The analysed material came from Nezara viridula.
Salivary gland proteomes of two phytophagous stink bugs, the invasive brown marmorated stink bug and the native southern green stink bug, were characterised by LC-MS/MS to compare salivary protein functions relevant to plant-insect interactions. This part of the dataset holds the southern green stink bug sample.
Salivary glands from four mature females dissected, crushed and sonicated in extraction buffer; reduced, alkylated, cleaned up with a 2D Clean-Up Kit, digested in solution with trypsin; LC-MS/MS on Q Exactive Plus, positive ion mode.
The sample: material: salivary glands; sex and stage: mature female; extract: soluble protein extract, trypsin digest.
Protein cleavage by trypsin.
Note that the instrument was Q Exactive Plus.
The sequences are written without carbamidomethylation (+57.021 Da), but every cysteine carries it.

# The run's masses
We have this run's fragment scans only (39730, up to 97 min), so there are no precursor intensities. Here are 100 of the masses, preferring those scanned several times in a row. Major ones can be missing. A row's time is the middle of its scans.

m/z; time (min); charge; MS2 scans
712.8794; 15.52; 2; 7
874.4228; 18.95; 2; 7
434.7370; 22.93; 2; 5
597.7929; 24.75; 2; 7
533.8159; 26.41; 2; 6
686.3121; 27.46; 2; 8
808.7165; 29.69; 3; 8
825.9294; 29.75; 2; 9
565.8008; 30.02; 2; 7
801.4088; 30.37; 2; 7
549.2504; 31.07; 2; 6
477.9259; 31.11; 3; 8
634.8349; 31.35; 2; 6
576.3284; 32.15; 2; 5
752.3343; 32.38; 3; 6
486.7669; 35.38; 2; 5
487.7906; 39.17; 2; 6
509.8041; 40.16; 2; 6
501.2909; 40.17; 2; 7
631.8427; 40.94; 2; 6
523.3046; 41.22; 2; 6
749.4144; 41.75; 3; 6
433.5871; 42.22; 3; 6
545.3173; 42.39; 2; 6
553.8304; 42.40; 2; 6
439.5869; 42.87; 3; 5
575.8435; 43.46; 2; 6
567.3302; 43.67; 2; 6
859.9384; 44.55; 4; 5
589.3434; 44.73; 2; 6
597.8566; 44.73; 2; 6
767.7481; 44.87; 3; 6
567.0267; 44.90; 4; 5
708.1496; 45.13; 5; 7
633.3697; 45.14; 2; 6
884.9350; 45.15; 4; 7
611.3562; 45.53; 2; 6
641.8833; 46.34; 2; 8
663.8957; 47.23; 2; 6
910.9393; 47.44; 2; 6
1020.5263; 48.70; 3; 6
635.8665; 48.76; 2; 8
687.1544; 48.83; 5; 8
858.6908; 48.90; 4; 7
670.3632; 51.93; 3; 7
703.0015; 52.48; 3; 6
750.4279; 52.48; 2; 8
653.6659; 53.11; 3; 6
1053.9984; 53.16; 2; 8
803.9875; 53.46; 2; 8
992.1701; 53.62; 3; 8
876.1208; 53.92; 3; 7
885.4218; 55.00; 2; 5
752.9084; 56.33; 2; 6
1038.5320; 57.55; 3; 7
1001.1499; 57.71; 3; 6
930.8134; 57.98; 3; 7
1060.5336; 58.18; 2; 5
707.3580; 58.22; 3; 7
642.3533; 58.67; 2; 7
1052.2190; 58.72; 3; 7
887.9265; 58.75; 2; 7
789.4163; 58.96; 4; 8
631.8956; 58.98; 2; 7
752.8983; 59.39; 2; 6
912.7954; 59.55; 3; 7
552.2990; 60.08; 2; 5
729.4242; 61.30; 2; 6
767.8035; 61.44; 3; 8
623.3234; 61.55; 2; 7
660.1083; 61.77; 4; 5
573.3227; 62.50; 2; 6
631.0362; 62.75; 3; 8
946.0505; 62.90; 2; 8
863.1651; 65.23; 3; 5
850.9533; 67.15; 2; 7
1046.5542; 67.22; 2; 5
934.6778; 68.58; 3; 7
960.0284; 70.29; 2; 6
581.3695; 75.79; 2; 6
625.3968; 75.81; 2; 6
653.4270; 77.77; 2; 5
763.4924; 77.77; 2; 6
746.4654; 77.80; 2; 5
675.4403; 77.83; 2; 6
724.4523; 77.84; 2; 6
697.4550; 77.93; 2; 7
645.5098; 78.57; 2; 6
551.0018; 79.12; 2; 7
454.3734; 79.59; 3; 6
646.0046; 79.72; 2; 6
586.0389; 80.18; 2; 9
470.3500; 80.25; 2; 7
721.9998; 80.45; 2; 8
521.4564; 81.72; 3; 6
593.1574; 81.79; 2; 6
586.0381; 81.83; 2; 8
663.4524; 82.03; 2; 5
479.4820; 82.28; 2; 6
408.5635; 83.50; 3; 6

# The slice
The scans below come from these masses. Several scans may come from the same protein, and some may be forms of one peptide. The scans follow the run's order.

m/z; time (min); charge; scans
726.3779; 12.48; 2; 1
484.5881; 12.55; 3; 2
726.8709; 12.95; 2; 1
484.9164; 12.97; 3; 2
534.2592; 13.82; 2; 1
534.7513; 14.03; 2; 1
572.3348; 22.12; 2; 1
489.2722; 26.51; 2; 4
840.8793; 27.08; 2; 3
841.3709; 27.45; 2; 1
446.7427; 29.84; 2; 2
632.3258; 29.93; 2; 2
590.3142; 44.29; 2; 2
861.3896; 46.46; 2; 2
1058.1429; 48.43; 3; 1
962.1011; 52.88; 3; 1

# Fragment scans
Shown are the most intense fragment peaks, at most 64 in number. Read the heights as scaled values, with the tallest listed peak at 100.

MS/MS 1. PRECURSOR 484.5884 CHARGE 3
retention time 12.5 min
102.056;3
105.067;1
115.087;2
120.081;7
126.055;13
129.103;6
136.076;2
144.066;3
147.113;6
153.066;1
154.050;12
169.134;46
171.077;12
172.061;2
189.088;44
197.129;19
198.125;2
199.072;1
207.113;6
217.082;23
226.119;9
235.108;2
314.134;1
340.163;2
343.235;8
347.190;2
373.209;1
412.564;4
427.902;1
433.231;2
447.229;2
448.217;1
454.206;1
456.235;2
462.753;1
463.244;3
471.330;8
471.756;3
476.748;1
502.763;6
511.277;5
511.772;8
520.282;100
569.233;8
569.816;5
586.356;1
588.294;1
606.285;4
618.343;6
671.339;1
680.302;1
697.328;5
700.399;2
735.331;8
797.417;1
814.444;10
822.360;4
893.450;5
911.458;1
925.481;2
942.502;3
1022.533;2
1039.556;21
Peak identities: y(1) +K (147.113) | y(3) +PV (343.235) | y(4) +K (471.330) | y(5) +D (586.356) | y(6) +N (700.399) | y(7) +N (814.444) | y(8) +Q (942.502) | y(8)²⁺ (471.756) | y(9) +P (1039.556) | y(9)²⁺ (520.282) | y(10)²⁺ +V (569.816) | y(11)²⁺ +P (618.343) | y(11)³⁺ (412.564) | b(2) +SE (217.082) | b(3) +P (314.134) | y(1)-H2O (129.103) | y(7)-NH3 (797.417) | y(8)-NH3 (925.481) | y(8)-H2O²⁺ (462.753) | y(8)-NH3²⁺ (463.244) | y(9)-NH3 (1022.533) | y(9)-H2O²⁺ (511.277) | y(9)-NH3²⁺ (511.772) | b(2)-H2O (199.072) | b(7)-NH3 (735.331) | a(2) (189.088) | internal PV-CO (169.134) | internal PV (197.129) | internal PQ-CO (198.125) | internal PQ (226.119) | internal PQN (340.163) | internal PQNN (454.206) | internal PQNND (569.233) | internal PQNNDK (697.328) | imm E (102.056)
Best hit: SEPVPQNNDKPVK
Assignment confidence: 0.99
Could also be: n/a

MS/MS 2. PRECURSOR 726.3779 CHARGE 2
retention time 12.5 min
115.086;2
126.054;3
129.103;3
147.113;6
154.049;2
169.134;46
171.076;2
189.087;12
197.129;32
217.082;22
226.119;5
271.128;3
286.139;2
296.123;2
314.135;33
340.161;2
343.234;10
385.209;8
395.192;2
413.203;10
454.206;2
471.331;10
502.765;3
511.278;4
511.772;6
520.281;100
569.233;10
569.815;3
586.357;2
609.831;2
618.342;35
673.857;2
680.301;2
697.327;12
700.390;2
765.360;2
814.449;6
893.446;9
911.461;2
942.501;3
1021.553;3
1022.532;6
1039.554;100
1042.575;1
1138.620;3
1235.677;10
The same neutral mass as scan 1, in a different charge state and at about the same time. The peaks in common include scan 1's y(4), y(5), y(7), y(8), y(9), y(9)²⁺, y(10)²⁺ and y(11)²⁺.
Peak identities: y(1) +K (147.113) | y(3) +PV (343.234) | y(4) +K (471.331) | y(5) +D (586.357) | y(7) +NN (814.449) | y(8) +Q (942.501) | y(9) +P (1039.554) | y(9)²⁺ (520.281) | y(10) +V (1138.620) | y(10)²⁺ (569.815) | y(11) +P (1235.677) | y(11)²⁺ (618.342) | b(2) +SE (217.082) | b(3) +P (314.135) | b(4) +V (413.203) | y(1)-H2O (129.103) | y(9)-H2O (1021.553) | y(9)-NH3 (1022.532) | y(9)-H2O²⁺ (511.278) | y(9)-NH3²⁺ (511.772) | y(11)-NH3²⁺ (609.831) | y(12)-H2O²⁺ (673.857) | b(3)-H2O (296.123) | b(4)-H2O (395.192) | a(2) (189.087) | a(3) (286.139) | a(4) (385.209) | internal PV-CO (169.134) | internal PV (197.129) | internal PQ (226.119) | internal PQN (340.161) | internal PQNN (454.206) | internal PQNND (569.233) | internal PQNNDK (697.327)
Best hit: SEPVPQNNDKPVK
Assignment confidence: 0.99
Could also be: n/a

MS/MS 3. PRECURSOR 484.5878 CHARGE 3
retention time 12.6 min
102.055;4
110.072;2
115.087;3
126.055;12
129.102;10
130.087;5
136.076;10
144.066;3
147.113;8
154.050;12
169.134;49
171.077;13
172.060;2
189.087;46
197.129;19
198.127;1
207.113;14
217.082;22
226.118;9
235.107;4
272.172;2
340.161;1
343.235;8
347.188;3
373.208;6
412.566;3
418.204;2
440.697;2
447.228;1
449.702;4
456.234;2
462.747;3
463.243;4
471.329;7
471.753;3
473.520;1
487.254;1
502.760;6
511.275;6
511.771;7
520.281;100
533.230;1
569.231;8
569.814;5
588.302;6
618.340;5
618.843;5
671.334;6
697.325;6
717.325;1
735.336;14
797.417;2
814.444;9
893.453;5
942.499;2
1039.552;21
The same neutral mass as scan 2, at another charge and at about the same time. The peaks in common include scan 2's y(3), y(4), y(7), y(8), y(9), y(9)²⁺, y(10)²⁺ and y(11)²⁺.
Peak identities: y(1) +K (147.113) | y(3) +PV (343.235) | y(4) +K (471.329) | y(7) +NND (814.444) | y(8) +Q (942.499) | y(8)²⁺ (471.753) | y(9) +P (1039.552) | y(9)²⁺ (520.281) | y(10)²⁺ +V (569.814) | y(11)²⁺ +P (618.340) | b(2) +SE (217.082) | y(1)-H2O (129.102) | y(1)-NH3 (130.087) | y(7)-NH3 (797.417) | y(8)-H2O²⁺ (462.747) | y(8)-NH3²⁺ (463.243) | y(9)-H2O²⁺ (511.275) | y(9)-NH3²⁺ (511.771) | b(7)-NH3 (735.336) | a(2) (189.087) | internal PV-CO (169.134) | internal PV (197.129) | internal PQ (226.118) | internal PQN (340.161) | internal PQNND (569.231) | internal PQNNDK (697.325) | imm E (102.055) | y(11)²⁺ isotope (618.843)
Best hit: SEPVPQNNDKPVK
Assignment confidence: 0.99
Could also be: n/a

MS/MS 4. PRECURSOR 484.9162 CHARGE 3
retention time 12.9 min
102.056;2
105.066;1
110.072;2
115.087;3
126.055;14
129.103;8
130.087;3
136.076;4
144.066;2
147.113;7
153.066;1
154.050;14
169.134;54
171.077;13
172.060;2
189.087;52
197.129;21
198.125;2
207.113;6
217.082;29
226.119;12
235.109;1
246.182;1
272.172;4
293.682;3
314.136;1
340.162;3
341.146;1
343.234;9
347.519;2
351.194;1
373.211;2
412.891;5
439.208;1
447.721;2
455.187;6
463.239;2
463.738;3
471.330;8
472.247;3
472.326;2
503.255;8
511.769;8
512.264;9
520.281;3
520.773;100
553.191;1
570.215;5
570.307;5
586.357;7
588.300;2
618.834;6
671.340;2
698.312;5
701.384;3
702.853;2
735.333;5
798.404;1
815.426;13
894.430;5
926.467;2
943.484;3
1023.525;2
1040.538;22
Against scan 1, this peptide measures about 0.98 Da heavier. The peaks in common include that scan's b(2), b(3), y(1), y(3), y(4) and y(5). Shifted by that mass, divided by the ion's charge: scan 1's y(6) to 701.384, y(7) to 815.426, y(8) to 943.484, y(8)²⁺ to 472.247, y(9) to 1040.538.
Peak identities: y(1) +K (147.113) | y(2) +V (246.182) | y(3) +P (343.234) | y(4) +K (471.330) | y(5) +D (586.357) | y(5)²⁺ (293.682) | y(6) +N(+0.98) (701.384) | y(6)²⁺ (351.194) | y(7) +N (815.426) | y(8) +Q (943.484) | y(8)²⁺ (472.247) | y(9) +P (1040.538) | y(9)²⁺ (520.773) | y(10)²⁺ +V (570.307) | y(11)²⁺ +P (618.834) | y(11)³⁺ (412.891) | b(2) +SE (217.082) | b(3) +P (314.136) | y(1)-H2O (129.103) | y(1)-NH3 (130.087) | y(7)-NH3 (798.404) | y(8)-NH3 (926.467) | y(8)-H2O²⁺ (463.239) | y(8)-NH3²⁺ (463.738) | y(9)-H2O²⁺ (511.769) | y(9)-NH3²⁺ (512.264) | b(7)-NH3 (735.333) | a(2) (189.087) | internal PV-CO (169.134) | internal PV (197.129) | internal PQ-CO (198.125) | internal PQ (226.119) | internal PQN (340.162) | internal PQNN(+0.98) (455.187) | internal PQNN(+0.98)D (570.215) | internal PQNN(+0.98)DK (698.312) | imm E (102.056)
Best hit: SEPVPQNN(+0.98)DKPVK
Assignment confidence: 0.99
Could also be: n/a

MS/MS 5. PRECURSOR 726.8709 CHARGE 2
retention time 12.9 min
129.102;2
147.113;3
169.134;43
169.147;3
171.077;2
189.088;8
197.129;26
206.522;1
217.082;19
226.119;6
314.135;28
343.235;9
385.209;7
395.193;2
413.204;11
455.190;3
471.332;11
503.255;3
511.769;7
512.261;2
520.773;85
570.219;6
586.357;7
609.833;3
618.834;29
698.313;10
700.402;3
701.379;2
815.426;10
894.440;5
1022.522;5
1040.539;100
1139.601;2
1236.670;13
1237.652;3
The same neutral mass as scan 4, in a different charge state and at about the same time. Shared peaks include scan 4's y(3), y(4), y(5), y(6), y(7), y(9), y(9)²⁺ and y(11)²⁺.
Peak identities: y(1) +K (147.113) | y(3) +PV (343.235) | y(4) +K (471.332) | y(5) +D (586.357) | y(6) +N(+0.98) (701.379) | y(7) +N (815.426) | y(9) +PQ (1040.539) | y(9)²⁺ (520.773) | y(10) +V (1139.601) | y(11) +P (1236.670) | y(11)²⁺ (618.834) | b(2) +SE (217.082) | b(3) +P (314.135) | b(4) +V (413.204) | y(1)-H2O (129.102) | y(9)-H2O (1022.522) | y(9)-H2O²⁺ (511.769) | y(9)-NH3²⁺ (512.261) | y(11)-H2O²⁺ (609.833) | b(4)-H2O (395.193) | a(2) (189.088) | a(4) (385.209) | internal PV-CO (169.134) | internal PV (197.129) | internal PQ (226.119) | internal PQNN(+0.98) (455.190) | internal PQNN(+0.98)D (570.219) | internal PQNN(+0.98)DK (698.313)
Best hit: SEPVPQNN(+0.98)DKPVK
Assignment confidence: 0.60
Could also be: SEPVPQN(+0.98)NDKPVK (0.35)
Localization is not certain.

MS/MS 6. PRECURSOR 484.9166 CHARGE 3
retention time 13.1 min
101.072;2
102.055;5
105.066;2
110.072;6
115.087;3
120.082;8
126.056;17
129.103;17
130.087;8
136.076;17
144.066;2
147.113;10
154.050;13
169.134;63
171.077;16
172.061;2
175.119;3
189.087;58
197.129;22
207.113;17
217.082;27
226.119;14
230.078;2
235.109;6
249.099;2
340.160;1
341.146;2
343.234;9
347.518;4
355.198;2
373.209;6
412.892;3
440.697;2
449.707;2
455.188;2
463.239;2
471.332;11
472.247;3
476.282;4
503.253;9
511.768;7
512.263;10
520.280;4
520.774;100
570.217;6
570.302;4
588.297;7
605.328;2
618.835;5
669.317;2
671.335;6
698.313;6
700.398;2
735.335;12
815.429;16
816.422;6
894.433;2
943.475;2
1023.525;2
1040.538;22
The same precursor as scan 4 and at about the same time. A modification may sit on another residue here, which would move the fragments between the two sites. Shared peaks include scan 4's y(7), y(8), y(8)²⁺, y(9), y(9)²⁺, y(10)²⁺, y(11)²⁺ and y(11)³⁺.
Peak identities: y(1) +K (147.113) | y(3) +PV (343.234) | y(4) +K (471.332) | y(6) +ND (700.398) | y(7) +N(+0.98) (815.429) | y(8) +Q (943.475) | y(8)²⁺ (472.247) | y(9) +P (1040.538) | y(9)²⁺ (520.774) | y(10)²⁺ +V (570.302) | y(11)²⁺ +P (618.835) | y(11)³⁺ (412.892) | b(2) +SE (217.082) | y(1)-H2O (129.103) | y(1)-NH3 (130.087) | y(8)-H2O²⁺ (463.239) | y(9)-NH3 (1023.525) | y(9)-H2O²⁺ (511.768) | y(9)-NH3²⁺ (512.263) | b(7)-H2O (735.335) | a(2) (189.087) | internal PV-CO (169.134) | internal PV (197.129) | internal PQ (226.119) | internal N(+0.98)N (230.078) | internal PQN(+0.98) (341.146) | internal PQN(+0.98)N (455.188) | internal PQN(+0.98)ND (570.217) | internal PQN(+0.98)NDK (698.313) | imm Q (101.072) | imm E (102.055)
Best hit: SEPVPQN(+0.98)NDKPVK
Assignment confidence: 0.90
Could also be: SEPVPQNN(+0.98)DKPVK (0.05)
Localization is not certain.

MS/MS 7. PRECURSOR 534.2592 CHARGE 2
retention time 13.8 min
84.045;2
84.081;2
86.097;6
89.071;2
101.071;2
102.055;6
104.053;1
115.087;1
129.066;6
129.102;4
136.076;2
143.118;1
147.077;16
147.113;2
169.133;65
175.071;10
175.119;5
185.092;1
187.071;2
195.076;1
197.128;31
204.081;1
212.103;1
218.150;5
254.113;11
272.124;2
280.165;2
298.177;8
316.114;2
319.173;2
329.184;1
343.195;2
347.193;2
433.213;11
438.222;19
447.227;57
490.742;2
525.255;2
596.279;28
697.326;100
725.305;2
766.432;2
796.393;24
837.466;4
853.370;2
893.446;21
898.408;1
Peak identities: y(1) +R (175.119) | y(3) +SG (319.173) | y(4) +N (433.213) | y(5) +Y (596.279) | y(6) +T (697.326) | y(7) +V (796.393) | y(8) +P (893.446) | y(8)²⁺ (447.227) | y(9)²⁺ +S (490.742) | b(2) +SS (175.071) | b(3) +P (272.124) | y(8)-H2O²⁺ (438.222) | b(3)-H2O (254.113) | a(2) (147.077) | parent-H2O²⁺ (525.255) | internal PV-CO (169.133) | internal SP (185.092) | internal PV (197.128) | internal PVT-H2O (280.165) | internal PVT (298.177) | imm Y (136.076)
Best hit: SSPVTYNSGR
Assignment confidence: 0.99
Could also be: n/a

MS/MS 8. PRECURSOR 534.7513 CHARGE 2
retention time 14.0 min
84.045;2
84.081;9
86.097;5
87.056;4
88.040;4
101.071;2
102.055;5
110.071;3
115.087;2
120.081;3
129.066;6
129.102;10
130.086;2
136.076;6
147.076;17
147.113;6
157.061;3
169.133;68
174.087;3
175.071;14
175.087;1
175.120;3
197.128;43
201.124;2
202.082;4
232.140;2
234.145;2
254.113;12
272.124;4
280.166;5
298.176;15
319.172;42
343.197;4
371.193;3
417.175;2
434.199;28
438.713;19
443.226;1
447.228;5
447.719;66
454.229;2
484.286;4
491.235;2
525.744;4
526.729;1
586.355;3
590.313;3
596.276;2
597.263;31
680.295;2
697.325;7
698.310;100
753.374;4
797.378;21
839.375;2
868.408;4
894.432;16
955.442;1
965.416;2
Against scan 7, this peptide measures about 0.98 Da heavier. Shared peaks include that scan's b(2), b(3), y(1) and y(3). Moved by the same mass: scan 7's y(4) to 434.199, y(5) to 597.263, y(6) to 698.310, y(7) to 797.378, y(8) to 894.432.
Peak identities: y(1) +R (175.120) | y(2) +G (232.140) | y(3) +S (319.172) | y(4) +N(+0.98) (434.199) | y(5) +Y (597.263) | y(6) +T (698.310) | y(7) +V (797.378) | y(8) +P (894.432) | y(8)²⁺ (447.719) | y(9)²⁺ +S (491.235) | b(2) +SS (175.071) | b(3) +P (272.124) | b(4) +V (371.193) | y(4)-NH3 (417.175) | y(6)-H2O (680.295) | y(8)-H2O²⁺ (438.713) | b(2)-H2O (157.061) | b(3)-H2O (254.113) | b(5)-H2O (454.229) | a(2) (147.076) | a(4) (343.197) | parent-H2O²⁺ (525.744) | internal PV-CO (169.133) | internal PV (197.128) | internal VT (201.124) | internal PVT-H2O (280.166) | internal PVT (298.176) | imm Y (136.076)
Best hit: SSPVTYN(+0.98)SGR
Assignment confidence: 0.99
Could also be: n/a

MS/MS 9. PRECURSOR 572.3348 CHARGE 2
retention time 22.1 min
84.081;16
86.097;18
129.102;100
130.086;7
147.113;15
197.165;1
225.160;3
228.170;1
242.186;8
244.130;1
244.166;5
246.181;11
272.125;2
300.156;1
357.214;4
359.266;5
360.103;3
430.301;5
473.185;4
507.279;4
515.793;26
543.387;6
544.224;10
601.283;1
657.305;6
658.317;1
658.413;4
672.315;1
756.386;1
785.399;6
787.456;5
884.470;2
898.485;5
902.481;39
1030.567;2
Peak identities: y(1) +K (147.113) | y(2) +V (246.181) | y(3) +I (359.266) | y(4) +A (430.301) | y(5) +I (543.387) | y(6) +D (658.413) | y(7) +E (787.456) | y(8) +D (902.481) | y(9) +K (1030.567) | y(9)²⁺ (515.793) | b(2) +LK (242.186) | b(3) +D (357.214) | b(5) +ED (601.283) | b(7) +IA (785.399) | b(8) +I (898.485) | y(1)-H2O (129.102) | y(1)-NH3 (130.086) | y(2)-H2O (228.170) | y(8)-H2O (884.470) | y(9)-NH3²⁺ (507.279) | b(2)-NH3 (225.160) | internal KD (244.130) | internal DIA (300.156) | internal DED (360.103) | internal DEDI (473.185) | imm K-NH3 (84.081) | imm L/I (86.097)
Best hit: LKDEDIAIVK
Assignment confidence: 0.99
Could also be: n/a

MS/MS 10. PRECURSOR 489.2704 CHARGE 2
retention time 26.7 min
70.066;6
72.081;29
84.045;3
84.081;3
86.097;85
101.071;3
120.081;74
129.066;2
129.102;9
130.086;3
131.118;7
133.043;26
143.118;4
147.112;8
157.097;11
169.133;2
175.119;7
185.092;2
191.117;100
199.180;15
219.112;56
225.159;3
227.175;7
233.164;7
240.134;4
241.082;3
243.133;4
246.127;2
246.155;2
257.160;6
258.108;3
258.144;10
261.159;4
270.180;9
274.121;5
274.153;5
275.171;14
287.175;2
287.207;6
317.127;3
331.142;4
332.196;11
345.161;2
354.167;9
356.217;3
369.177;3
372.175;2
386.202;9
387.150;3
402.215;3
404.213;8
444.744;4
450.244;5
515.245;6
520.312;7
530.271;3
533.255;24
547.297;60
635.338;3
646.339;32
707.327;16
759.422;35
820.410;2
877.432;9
Peak identities: y(1) +K (147.112) | y(4) +PYL (520.312) | y(5) +D (635.338) | b(2) +AG (129.066) | y(1)-H2O (129.102) | y(1)-NH3 (130.086) | y(8)-H2O²⁺ (444.744) | a(2) (101.071) | imm P (70.066) | imm K-NH3 (84.081) | imm L/I (86.097)
Best hit: AGTLDPYLK
Assignment confidence: 0.90
Could also be: n/a
Probable second peptide in the scan: VGLCPGFAR [z=2] - b(2) (157.097) | y(1) (175.119) | y(2) (246.155) | b(3) (270.180) | y(4) (450.244) | y(5) (547.297) | y(6) (707.327) | y(7) (820.410) | y(8) (877.432)

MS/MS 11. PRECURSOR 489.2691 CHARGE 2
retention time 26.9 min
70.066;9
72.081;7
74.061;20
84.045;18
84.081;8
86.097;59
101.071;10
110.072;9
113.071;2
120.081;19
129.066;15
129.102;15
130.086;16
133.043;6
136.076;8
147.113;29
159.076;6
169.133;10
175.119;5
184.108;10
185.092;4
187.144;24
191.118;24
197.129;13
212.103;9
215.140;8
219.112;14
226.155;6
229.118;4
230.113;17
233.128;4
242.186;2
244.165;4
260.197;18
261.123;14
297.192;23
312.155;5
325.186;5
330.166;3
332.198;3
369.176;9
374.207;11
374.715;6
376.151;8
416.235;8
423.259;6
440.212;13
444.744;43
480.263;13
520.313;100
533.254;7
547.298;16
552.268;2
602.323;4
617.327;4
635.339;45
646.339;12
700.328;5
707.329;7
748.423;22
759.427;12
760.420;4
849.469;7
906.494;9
Same precursor as scan 10 and at about the same time. The peaks in common include scan 10's b(2), y(1), y(4) and y(5).
Peak identities: y(1) +K (147.113) | y(2) +L (260.197) | y(3) +Y (423.259) | y(4) +P (520.313) | y(5) +D (635.339) | y(6) +L (748.423) | y(6)²⁺ (374.715) | y(7) +T (849.469) | y(8) +G (906.494) | b(2) +AG (129.066) | b(3) +T (230.113) | y(1)-H2O (129.102) | y(1)-NH3 (130.086) | y(2)-H2O (242.186) | y(5)-H2O (617.327) | y(7)-H2O²⁺ (416.235) | y(8)-H2O²⁺ (444.744) | b(3)-H2O (212.103) | b(4)-H2O (325.186) | b(5)-H2O (440.212) | b(7)-H2O (700.328) | a(2) (101.071) | parent-H2O²⁺ (480.263) | internal GT (159.076) | internal TL-CO (187.144) | internal TL-H2O (197.129) | internal TL (215.140) | internal LD (229.118) | internal PY-CO (233.128) | internal PY (261.123) | internal TLD-H2O (312.155) | internal TLD (330.166) | internal PYL (374.207) | internal DPY (376.151) | imm P (70.066) | imm T (74.061) | imm K-NH3 (84.081) | imm L/I (86.097) | imm Y (136.076)
Best hit: AGTLDPYLK
Assignment confidence: 0.99
Could also be: n/a

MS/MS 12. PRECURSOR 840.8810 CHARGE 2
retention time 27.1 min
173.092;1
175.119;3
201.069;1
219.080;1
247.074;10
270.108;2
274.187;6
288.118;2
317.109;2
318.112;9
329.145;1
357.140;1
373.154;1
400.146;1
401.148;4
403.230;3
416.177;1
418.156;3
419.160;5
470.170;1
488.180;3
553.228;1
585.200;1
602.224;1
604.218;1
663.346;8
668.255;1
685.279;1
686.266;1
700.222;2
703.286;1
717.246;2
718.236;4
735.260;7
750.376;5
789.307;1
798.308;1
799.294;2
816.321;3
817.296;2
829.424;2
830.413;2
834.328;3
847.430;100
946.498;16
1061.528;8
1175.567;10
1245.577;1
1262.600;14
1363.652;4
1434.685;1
Peak identities: y(1) +R (175.119) | y(2) +V (274.187) | y(3) +E (403.230) | y(5) +PY (663.346) | y(6) +S (750.376) | y(7) +P (847.430) | y(8) +V (946.498) | y(9) +D (1061.528) | y(10) +N (1175.567) | y(11) +S (1262.600) | y(12) +T (1363.652) | y(13) +A (1434.685) | b(2) +MD (247.074) | b(3) +A (318.112) | b(4) +T (419.160) | b(7) +SND (735.260) | b(8) +V (834.328) | y(7)-H2O (829.424) | y(11)-NH3 (1245.577) | b(4)-H2O (401.148) | b(5)-H2O (488.180) | b(6)-H2O (602.224) | b(7)-H2O (717.246) | b(7)-NH3 (718.236) | b(8)-H2O (816.321) | b(8)-NH3 (817.296) | a(2) (219.080) | internal AT (173.092) | internal DAT-H2O (270.108) | internal DAT (288.118) | internal SND (317.109) | internal NDV (329.145) | internal SNDV (416.177) | internal TSND (418.156)
Best hit: MDATSNDVPSPYEVR
Assignment confidence: 0.99
Could also be: n/a

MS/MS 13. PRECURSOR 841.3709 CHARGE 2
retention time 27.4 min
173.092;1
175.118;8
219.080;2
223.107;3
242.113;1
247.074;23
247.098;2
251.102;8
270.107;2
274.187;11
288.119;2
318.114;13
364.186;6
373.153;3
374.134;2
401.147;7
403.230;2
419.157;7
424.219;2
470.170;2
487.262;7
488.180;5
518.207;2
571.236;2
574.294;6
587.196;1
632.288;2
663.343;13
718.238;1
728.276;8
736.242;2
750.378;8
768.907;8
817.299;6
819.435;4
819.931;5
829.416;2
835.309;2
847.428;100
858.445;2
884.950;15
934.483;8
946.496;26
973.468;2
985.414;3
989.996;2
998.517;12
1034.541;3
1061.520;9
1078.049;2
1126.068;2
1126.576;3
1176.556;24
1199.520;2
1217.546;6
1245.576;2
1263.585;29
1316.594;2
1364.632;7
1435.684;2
Relative to scan 12, this peptide measures about 0.98 Da heavier. The peaks in common include that scan's y(1), y(2), y(3), y(5), y(6), y(7), y(8) and y(9). Moved by the same mass: that scan's b(7) to 736.242, b(8) to 835.309, y(10) to 1176.556, y(11) to 1263.585, y(12) to 1364.632.
Peak identities: y(1) +R (175.118) | y(2) +V (274.187) | y(3) +E (403.230) | y(5) +PY (663.343) | y(6) +S (750.378) | y(7) +P (847.428) | y(7)²⁺ (424.219) | y(8) +V (946.496) | y(9) +D (1061.520) | y(10) +N(+0.98) (1176.556) | y(11) +S (1263.585) | y(11)²⁺ (632.288) | y(12) +T (1364.632) | y(13) +A (1435.684) | b(2) +MD (247.074) | b(3) +A (318.114) | b(4) +T (419.157) | b(7) +SN(+0.98)D (736.242) | b(8) +V (835.309) | y(7)-H2O (829.416) | y(11)-H2O (1245.576) | b(4)-H2O (401.147) | b(5)-H2O (488.180) | b(7)-H2O (718.238) | b(8)-H2O (817.299) | a(2) (219.080) | internal AT (173.092) | internal DAT-H2O (270.107) | internal DAT (288.119)
Best hit: MDATSN(+0.98)DVPSPYEVR
Assignment confidence: 0.99
Could also be: n/a

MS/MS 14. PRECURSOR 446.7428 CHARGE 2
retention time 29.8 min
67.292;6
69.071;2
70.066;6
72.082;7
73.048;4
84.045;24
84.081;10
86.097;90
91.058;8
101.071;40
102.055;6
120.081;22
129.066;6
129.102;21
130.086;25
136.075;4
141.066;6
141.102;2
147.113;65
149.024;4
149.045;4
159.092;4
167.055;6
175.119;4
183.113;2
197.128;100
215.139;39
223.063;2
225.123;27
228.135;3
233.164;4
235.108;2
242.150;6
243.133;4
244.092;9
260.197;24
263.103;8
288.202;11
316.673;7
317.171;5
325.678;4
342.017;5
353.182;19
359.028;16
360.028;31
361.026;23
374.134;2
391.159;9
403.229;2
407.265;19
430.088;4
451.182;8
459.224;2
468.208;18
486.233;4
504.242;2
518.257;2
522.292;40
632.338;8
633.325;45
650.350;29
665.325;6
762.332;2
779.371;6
Peak identities: y(1) +K (147.113) | y(2) +I (260.197) | y(3) +F (407.265) | y(4) +D (522.292) | y(5) +Q (650.350) | y(5)²⁺ (325.678) | b(2) +EL (243.133) | y(1)-H2O (129.102) | y(1)-NH3 (130.086) | y(5)-H2O (632.338) | y(5)-NH3 (633.325) | y(5)-H2O²⁺ (316.673) | b(2)-H2O (225.123) | b(3)-H2O (353.182) | b(4)-H2O (468.208) | a(1) (102.055) | a(2) (215.139) | internal DF-CO (235.108) | internal LQ (242.150) | internal QD (244.092) | internal DF (263.103) | internal QDF (391.159) | internal LQDF (504.242) | imm E-H2O (84.045) | imm K-NH3 (84.081) | imm L/I (86.097) | imm Q (101.071) | imm F (120.081)
Best hit: ELQDFIK
Assignment confidence: 0.99
Could also be: n/a

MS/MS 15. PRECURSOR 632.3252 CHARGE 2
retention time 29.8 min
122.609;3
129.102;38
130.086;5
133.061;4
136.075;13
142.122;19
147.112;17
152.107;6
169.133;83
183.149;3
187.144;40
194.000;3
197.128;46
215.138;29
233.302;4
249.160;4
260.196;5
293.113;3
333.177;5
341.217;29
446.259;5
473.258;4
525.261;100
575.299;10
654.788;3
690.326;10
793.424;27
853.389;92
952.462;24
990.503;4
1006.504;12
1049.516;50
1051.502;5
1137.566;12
Peak identities: y(1) +K (147.112) | y(3) +GE (333.177) | y(4) +L (446.259) | y(5) +E (575.299) | y(6) +D (690.326) | y(7) +Y (853.389) | y(8) +V (952.462) | y(9) +P (1049.516) | y(9)²⁺ (525.261) | b(2) +LT (215.138) | y(1)-H2O (129.102) | y(1)-NH3 (130.086) | b(2)-H2O (197.128) | a(2) (187.144) | imm Y (136.075)
Best hit: LTPVYDELGEK
Assignment confidence: 0.99
Could also be: n/a

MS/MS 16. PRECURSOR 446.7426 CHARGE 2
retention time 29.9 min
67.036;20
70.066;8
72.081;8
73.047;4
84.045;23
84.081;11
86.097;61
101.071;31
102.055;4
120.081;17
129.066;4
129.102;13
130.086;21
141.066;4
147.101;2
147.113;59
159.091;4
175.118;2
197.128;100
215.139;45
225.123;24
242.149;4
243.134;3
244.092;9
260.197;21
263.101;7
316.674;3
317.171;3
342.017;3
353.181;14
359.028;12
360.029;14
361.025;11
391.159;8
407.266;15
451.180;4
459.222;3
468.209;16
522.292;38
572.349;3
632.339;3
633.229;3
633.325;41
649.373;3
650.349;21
The same precursor as scan 14 and at about the same time. The peaks in common include that scan's b(2), y(1), y(2), y(3), y(4) and y(5).
Peak identities: y(1) +K (147.113) | y(2) +I (260.197) | y(3) +F (407.266) | y(4) +D (522.292) | y(5) +Q (650.349) | b(2) +EL (243.134) | y(1)-H2O (129.102) | y(1)-NH3 (130.086) | y(5)-H2O (632.339) | y(5)-NH3 (633.325) | y(5)-H2O²⁺ (316.674) | b(2)-H2O (225.123) | b(3)-H2O (353.181) | b(4)-H2O (468.209) | a(1) (102.055) | a(2) (215.139) | internal LQ (242.149) | internal QD (244.092) | internal DF (263.101) | internal QDF (391.159) | imm E-H2O (84.045) | imm K-NH3 (84.081) | imm L/I (86.097) | imm Q (101.071) | imm F (120.081)
Best hit: ELQDFIK
Assignment confidence: 0.99
Could also be: n/a

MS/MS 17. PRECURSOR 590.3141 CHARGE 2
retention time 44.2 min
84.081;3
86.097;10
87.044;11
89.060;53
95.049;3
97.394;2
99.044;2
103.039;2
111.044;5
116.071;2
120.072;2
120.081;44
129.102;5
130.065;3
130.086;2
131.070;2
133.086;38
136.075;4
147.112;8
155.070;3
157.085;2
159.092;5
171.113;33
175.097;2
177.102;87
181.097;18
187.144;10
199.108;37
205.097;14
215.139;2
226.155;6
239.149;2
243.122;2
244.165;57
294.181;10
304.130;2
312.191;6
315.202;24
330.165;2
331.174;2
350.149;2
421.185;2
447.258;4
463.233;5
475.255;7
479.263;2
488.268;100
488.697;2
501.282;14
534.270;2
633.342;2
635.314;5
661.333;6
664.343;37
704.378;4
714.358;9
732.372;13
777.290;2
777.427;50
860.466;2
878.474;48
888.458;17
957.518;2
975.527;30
Peak identities: y(1) +K (147.112) | y(2) +P (244.165) | y(3) +A (315.202) | y(4) +W (501.282) | y(5) +Y (664.343) | y(6) +I (777.427) | y(7) +T (878.474) | y(8) +P (975.527) | y(8)²⁺ (488.268) | b(2) +GF (205.097) | y(1)-H2O (129.102) | y(1)-NH3 (130.086) | y(2)-H2O (226.155) | y(7)-H2O (860.466) | y(8)-H2O (957.518) | y(8)-H2O²⁺ (479.263) | b(6)-H2O (661.333) | a(2) (177.102) | internal PT-CO (171.113) | internal PT-H2O (181.097) | internal TI-CO (187.144) | internal PT (199.108) | internal TI (215.139) | internal PTI-H2O (294.181) | internal PTI (312.191) | internal YW (350.149) | internal YWA (421.185) | internal IYW (463.233) | internal PTIY (475.255) | internal IYWA (534.270) | internal PTIYWA (732.372) | imm K-NH3 (84.081) | imm L/I (86.097) | imm F (120.081) | imm Y (136.075) | imm W (159.092)
Best hit: GFPTIYWAPK
Assignment confidence: 0.99
Could also be: n/a

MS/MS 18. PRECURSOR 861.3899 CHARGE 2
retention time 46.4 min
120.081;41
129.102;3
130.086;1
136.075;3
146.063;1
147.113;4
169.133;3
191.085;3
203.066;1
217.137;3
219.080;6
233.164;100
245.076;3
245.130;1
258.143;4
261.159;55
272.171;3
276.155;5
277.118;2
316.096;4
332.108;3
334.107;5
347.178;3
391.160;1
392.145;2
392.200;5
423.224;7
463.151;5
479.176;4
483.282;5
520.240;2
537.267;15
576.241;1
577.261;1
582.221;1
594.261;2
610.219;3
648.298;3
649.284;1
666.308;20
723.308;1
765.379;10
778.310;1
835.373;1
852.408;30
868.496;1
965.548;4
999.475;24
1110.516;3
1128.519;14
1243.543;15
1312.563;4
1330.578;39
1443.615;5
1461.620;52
Peak identities: y(1) +K (147.113) | y(2) +E (276.155) | y(3) +F (423.224) | y(4) +N (537.267) | y(5) +E (666.308) | y(6) +V (765.379) | y(7) +S (852.408) | y(8) +F (999.475) | y(9) +E (1128.519) | y(10) +D (1243.543) | y(11) +S (1330.578) | y(12) +M (1461.620) | b(2) +FI (261.159) | b(3) +M (392.200) | b(5) +SD (594.261) | b(6) +E (723.308) | y(1)-H2O (129.102) | y(1)-NH3 (130.086) | y(2)-H2O (258.143) | y(4)-NH3 (520.240) | y(5)-H2O (648.298) | y(5)-NH3 (649.284) | y(9)-H2O (1110.516) | y(11)-H2O (1312.563) | y(12)-H2O (1443.615) | a(2) (233.164) | internal MS-CO (191.085) | internal SD (203.066) | internal IM-CO (217.137) | internal MS (219.080) | internal DE (245.076) | internal IM (245.130) | internal EF (277.118) | internal MSD-H2O (316.096) | internal SDE (332.108) | internal MSD (334.107) | internal ENF (391.160) | internal DEF (392.145) | internal MSDE (463.151) | internal SDEF (479.176) | imm F (120.081)
Best hit: FIMSDEFSVENFEK
Assignment confidence: 0.99
Could also be: n/a

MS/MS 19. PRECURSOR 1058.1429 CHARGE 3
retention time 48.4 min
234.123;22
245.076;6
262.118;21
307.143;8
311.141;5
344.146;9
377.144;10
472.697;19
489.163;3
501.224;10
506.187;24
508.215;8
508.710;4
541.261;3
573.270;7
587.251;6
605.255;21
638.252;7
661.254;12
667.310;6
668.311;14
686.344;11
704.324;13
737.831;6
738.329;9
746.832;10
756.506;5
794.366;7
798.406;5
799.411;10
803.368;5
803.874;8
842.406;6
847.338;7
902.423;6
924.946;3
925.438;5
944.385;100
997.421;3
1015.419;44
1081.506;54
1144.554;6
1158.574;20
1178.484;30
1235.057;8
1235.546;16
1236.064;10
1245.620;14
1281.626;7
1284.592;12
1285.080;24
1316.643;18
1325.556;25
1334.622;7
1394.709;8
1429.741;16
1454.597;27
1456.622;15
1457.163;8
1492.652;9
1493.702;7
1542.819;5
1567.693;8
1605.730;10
Peak identities: y(2) +CK (307.143) | y(4) +GH (501.224) | y(5) +C (661.254) | y(6) +W (847.338) | y(7) +P (944.385) | y(7)²⁺ (472.697) | y(8) +A (1015.419) | y(8)²⁺ (508.215) | y(9) +Y (1178.484) | y(10) +F (1325.556) | y(11) +E (1454.597) | y(12) +I (1567.693) | y(20)²⁺ (1235.057) | y(21)²⁺ +V (1284.592) | b(2) +NF (262.118) | b(3) +D (377.144) | b(4) +E (506.187) | b(5) +V (605.255) | b(6) +V (704.324) | b(13) (1492.652) | b(13)²⁺ (746.832) | b(14) +L (1605.730) | b(14)²⁺ (803.368) | b(4)-NH3 (489.163) | b(5)-H2O (587.251) | b(13)-H2O²⁺ (737.831) | b(14)-H2O²⁺ (794.366) | a(2) (234.123) | internal DE (245.076) | internal FY (311.141) | internal DEV (344.146) | internal PWCGH (638.252) | b(13)-H2O²⁺ isotope (738.329) | b(14)²⁺ isotope (803.874)
Best hit: NFDEVVTNNDKDTLIEFYAPWCGHCK
Assignment confidence: 0.99
Could also be: n/a
Probable second peptide in the scan: GFDGPVIIASPAGGMDIEAVAK [z=2] - b(6) (573.270) | y(12) (1158.574) | y(13) (1245.620) | y(14) (1316.643) | y(15) (1429.741) | y(16) (1542.819)

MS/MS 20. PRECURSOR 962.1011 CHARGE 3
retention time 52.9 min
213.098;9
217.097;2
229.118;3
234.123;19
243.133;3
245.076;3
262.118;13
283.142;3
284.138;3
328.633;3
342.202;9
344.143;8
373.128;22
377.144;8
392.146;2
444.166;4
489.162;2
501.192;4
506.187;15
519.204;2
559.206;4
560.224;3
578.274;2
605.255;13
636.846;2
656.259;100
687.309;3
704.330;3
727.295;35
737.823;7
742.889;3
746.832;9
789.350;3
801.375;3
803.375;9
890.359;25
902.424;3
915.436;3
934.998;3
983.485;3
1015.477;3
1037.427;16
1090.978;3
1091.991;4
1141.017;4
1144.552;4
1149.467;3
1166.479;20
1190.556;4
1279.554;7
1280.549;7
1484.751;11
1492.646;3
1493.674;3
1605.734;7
Against scan 19, the neutral mass is about 288.13 Da lighter. Shared peaks include that scan's b(3), b(4), b(5), b(6), b(13), b(13)²⁺, b(14) and b(14)²⁺. Shifted by that mass, divided by the ion's charge: that scan's y(4) to 213.098 (y(2) here), y(5) to 373.128 (y(3) here), y(6) to 559.206 (y(4) here), y(7) to 656.259 (y(5) here), y(7)²⁺ to 328.633 (y(5)²⁺ here).
Peak identities: y(2) +GH (213.098) | y(3) +C (373.128) | y(4) +W (559.206) | y(5) +P (656.259) | y(5)²⁺ (328.633) | y(6) +A (727.295) | y(7) +Y (890.359) | y(8) +F (1037.427) | y(9) +E (1166.479) | y(10) +I (1279.554) | y(12) +TL (1493.674) | y(18)²⁺ (1090.978) | b(2) +NF (262.118) | b(3) +D (377.144) | b(4) +E (506.187) | b(5) +V (605.255) | b(6) +V (704.330) | b(13) (1492.646) | b(13)²⁺ (746.832) | b(14) +L (1605.734) | b(14)²⁺ (803.375) | b(4)-NH3 (489.162) | b(13)-H2O²⁺ (737.823) | b(16)-H2O²⁺ (915.436) | a(2) (234.123) | internal EV (229.118) | internal IE (243.133) | internal DE (245.076) | internal PW (284.138) | internal DEV (344.143) | internal FDE (392.146) | internal PWC (444.166) | internal PWCG (501.192) | y(10) isotope (1280.549)
Best hit: NFDEVVTNNDKDTLIEFYAPWCGH
Assignment confidence: 0.99
Could also be: n/a

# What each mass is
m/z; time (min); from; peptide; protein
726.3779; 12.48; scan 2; SEPVPQNNDKPVK; Protein disulfide-isomerase (A0A9P0H442)
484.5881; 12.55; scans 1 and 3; SEPVPQNNDKPVK; Protein disulfide-isomerase (A0A9P0H442)
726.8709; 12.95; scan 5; SEPVPQNN(+0.98)DKPVK (site uncertain); Protein disulfide-isomerase (A0A9P0H442)
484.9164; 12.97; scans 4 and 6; SEPVPQNN(+0.98)DKPVK; Protein disulfide-isomerase (A0A9P0H442)
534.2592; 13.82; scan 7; SSPVTYNSGR; Protein disulfide-isomerase (A0A9P0H442)
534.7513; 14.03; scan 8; SSPVTYN(+0.98)SGR; Protein disulfide-isomerase (A0A9P0H442)
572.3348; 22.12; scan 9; LKDEDIAIVK; Protein disulfide-isomerase (A0A9P0H442)
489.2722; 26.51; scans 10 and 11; AGTLDPYLK; Protein disulfide-isomerase (A0A9P0H442)
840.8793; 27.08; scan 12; MDATSNDVPSPYEVR; Protein disulfide-isomerase (A0A9P0H442)
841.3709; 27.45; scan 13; MDATSN(+0.98)DVPSPYEVR; Protein disulfide-isomerase (A0A9P0H442)
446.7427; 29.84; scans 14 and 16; ELQDFIK; Protein disulfide-isomerase (A0A9P0H442)
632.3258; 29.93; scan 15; LTPVYDELGEK; Protein disulfide-isomerase (A0A9P0H442)
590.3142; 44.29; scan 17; GFPTIYWAPK; Protein disulfide-isomerase (A0A9P0H442)
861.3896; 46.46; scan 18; FIMSDEFSVENFEK; Protein disulfide-isomerase (A0A9P0H442)
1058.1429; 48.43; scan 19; NFDEVVTNNDKDTLIEFYAPWCGHCK; Protein disulfide-isomerase (A0A9P0H442)
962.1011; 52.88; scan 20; NFDEVVTNNDKDTLIEFYAPWCGH; Protein disulfide-isomerase (A0A9P0H442)

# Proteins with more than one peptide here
- Scans 1, 2, 3, 4, 5, 6, 7, 8, 9, 10, 11, 12, 13, 14, 15, 16, 17, 18, 19 and 20: 11 peptides of Protein disulfide-isomerase (NEZAVI_LOCUS3568, A0A9P0H442). These scans cover residues 326-339, 346-367, 373-398, 400-445 and 449-465 of its 492 residues.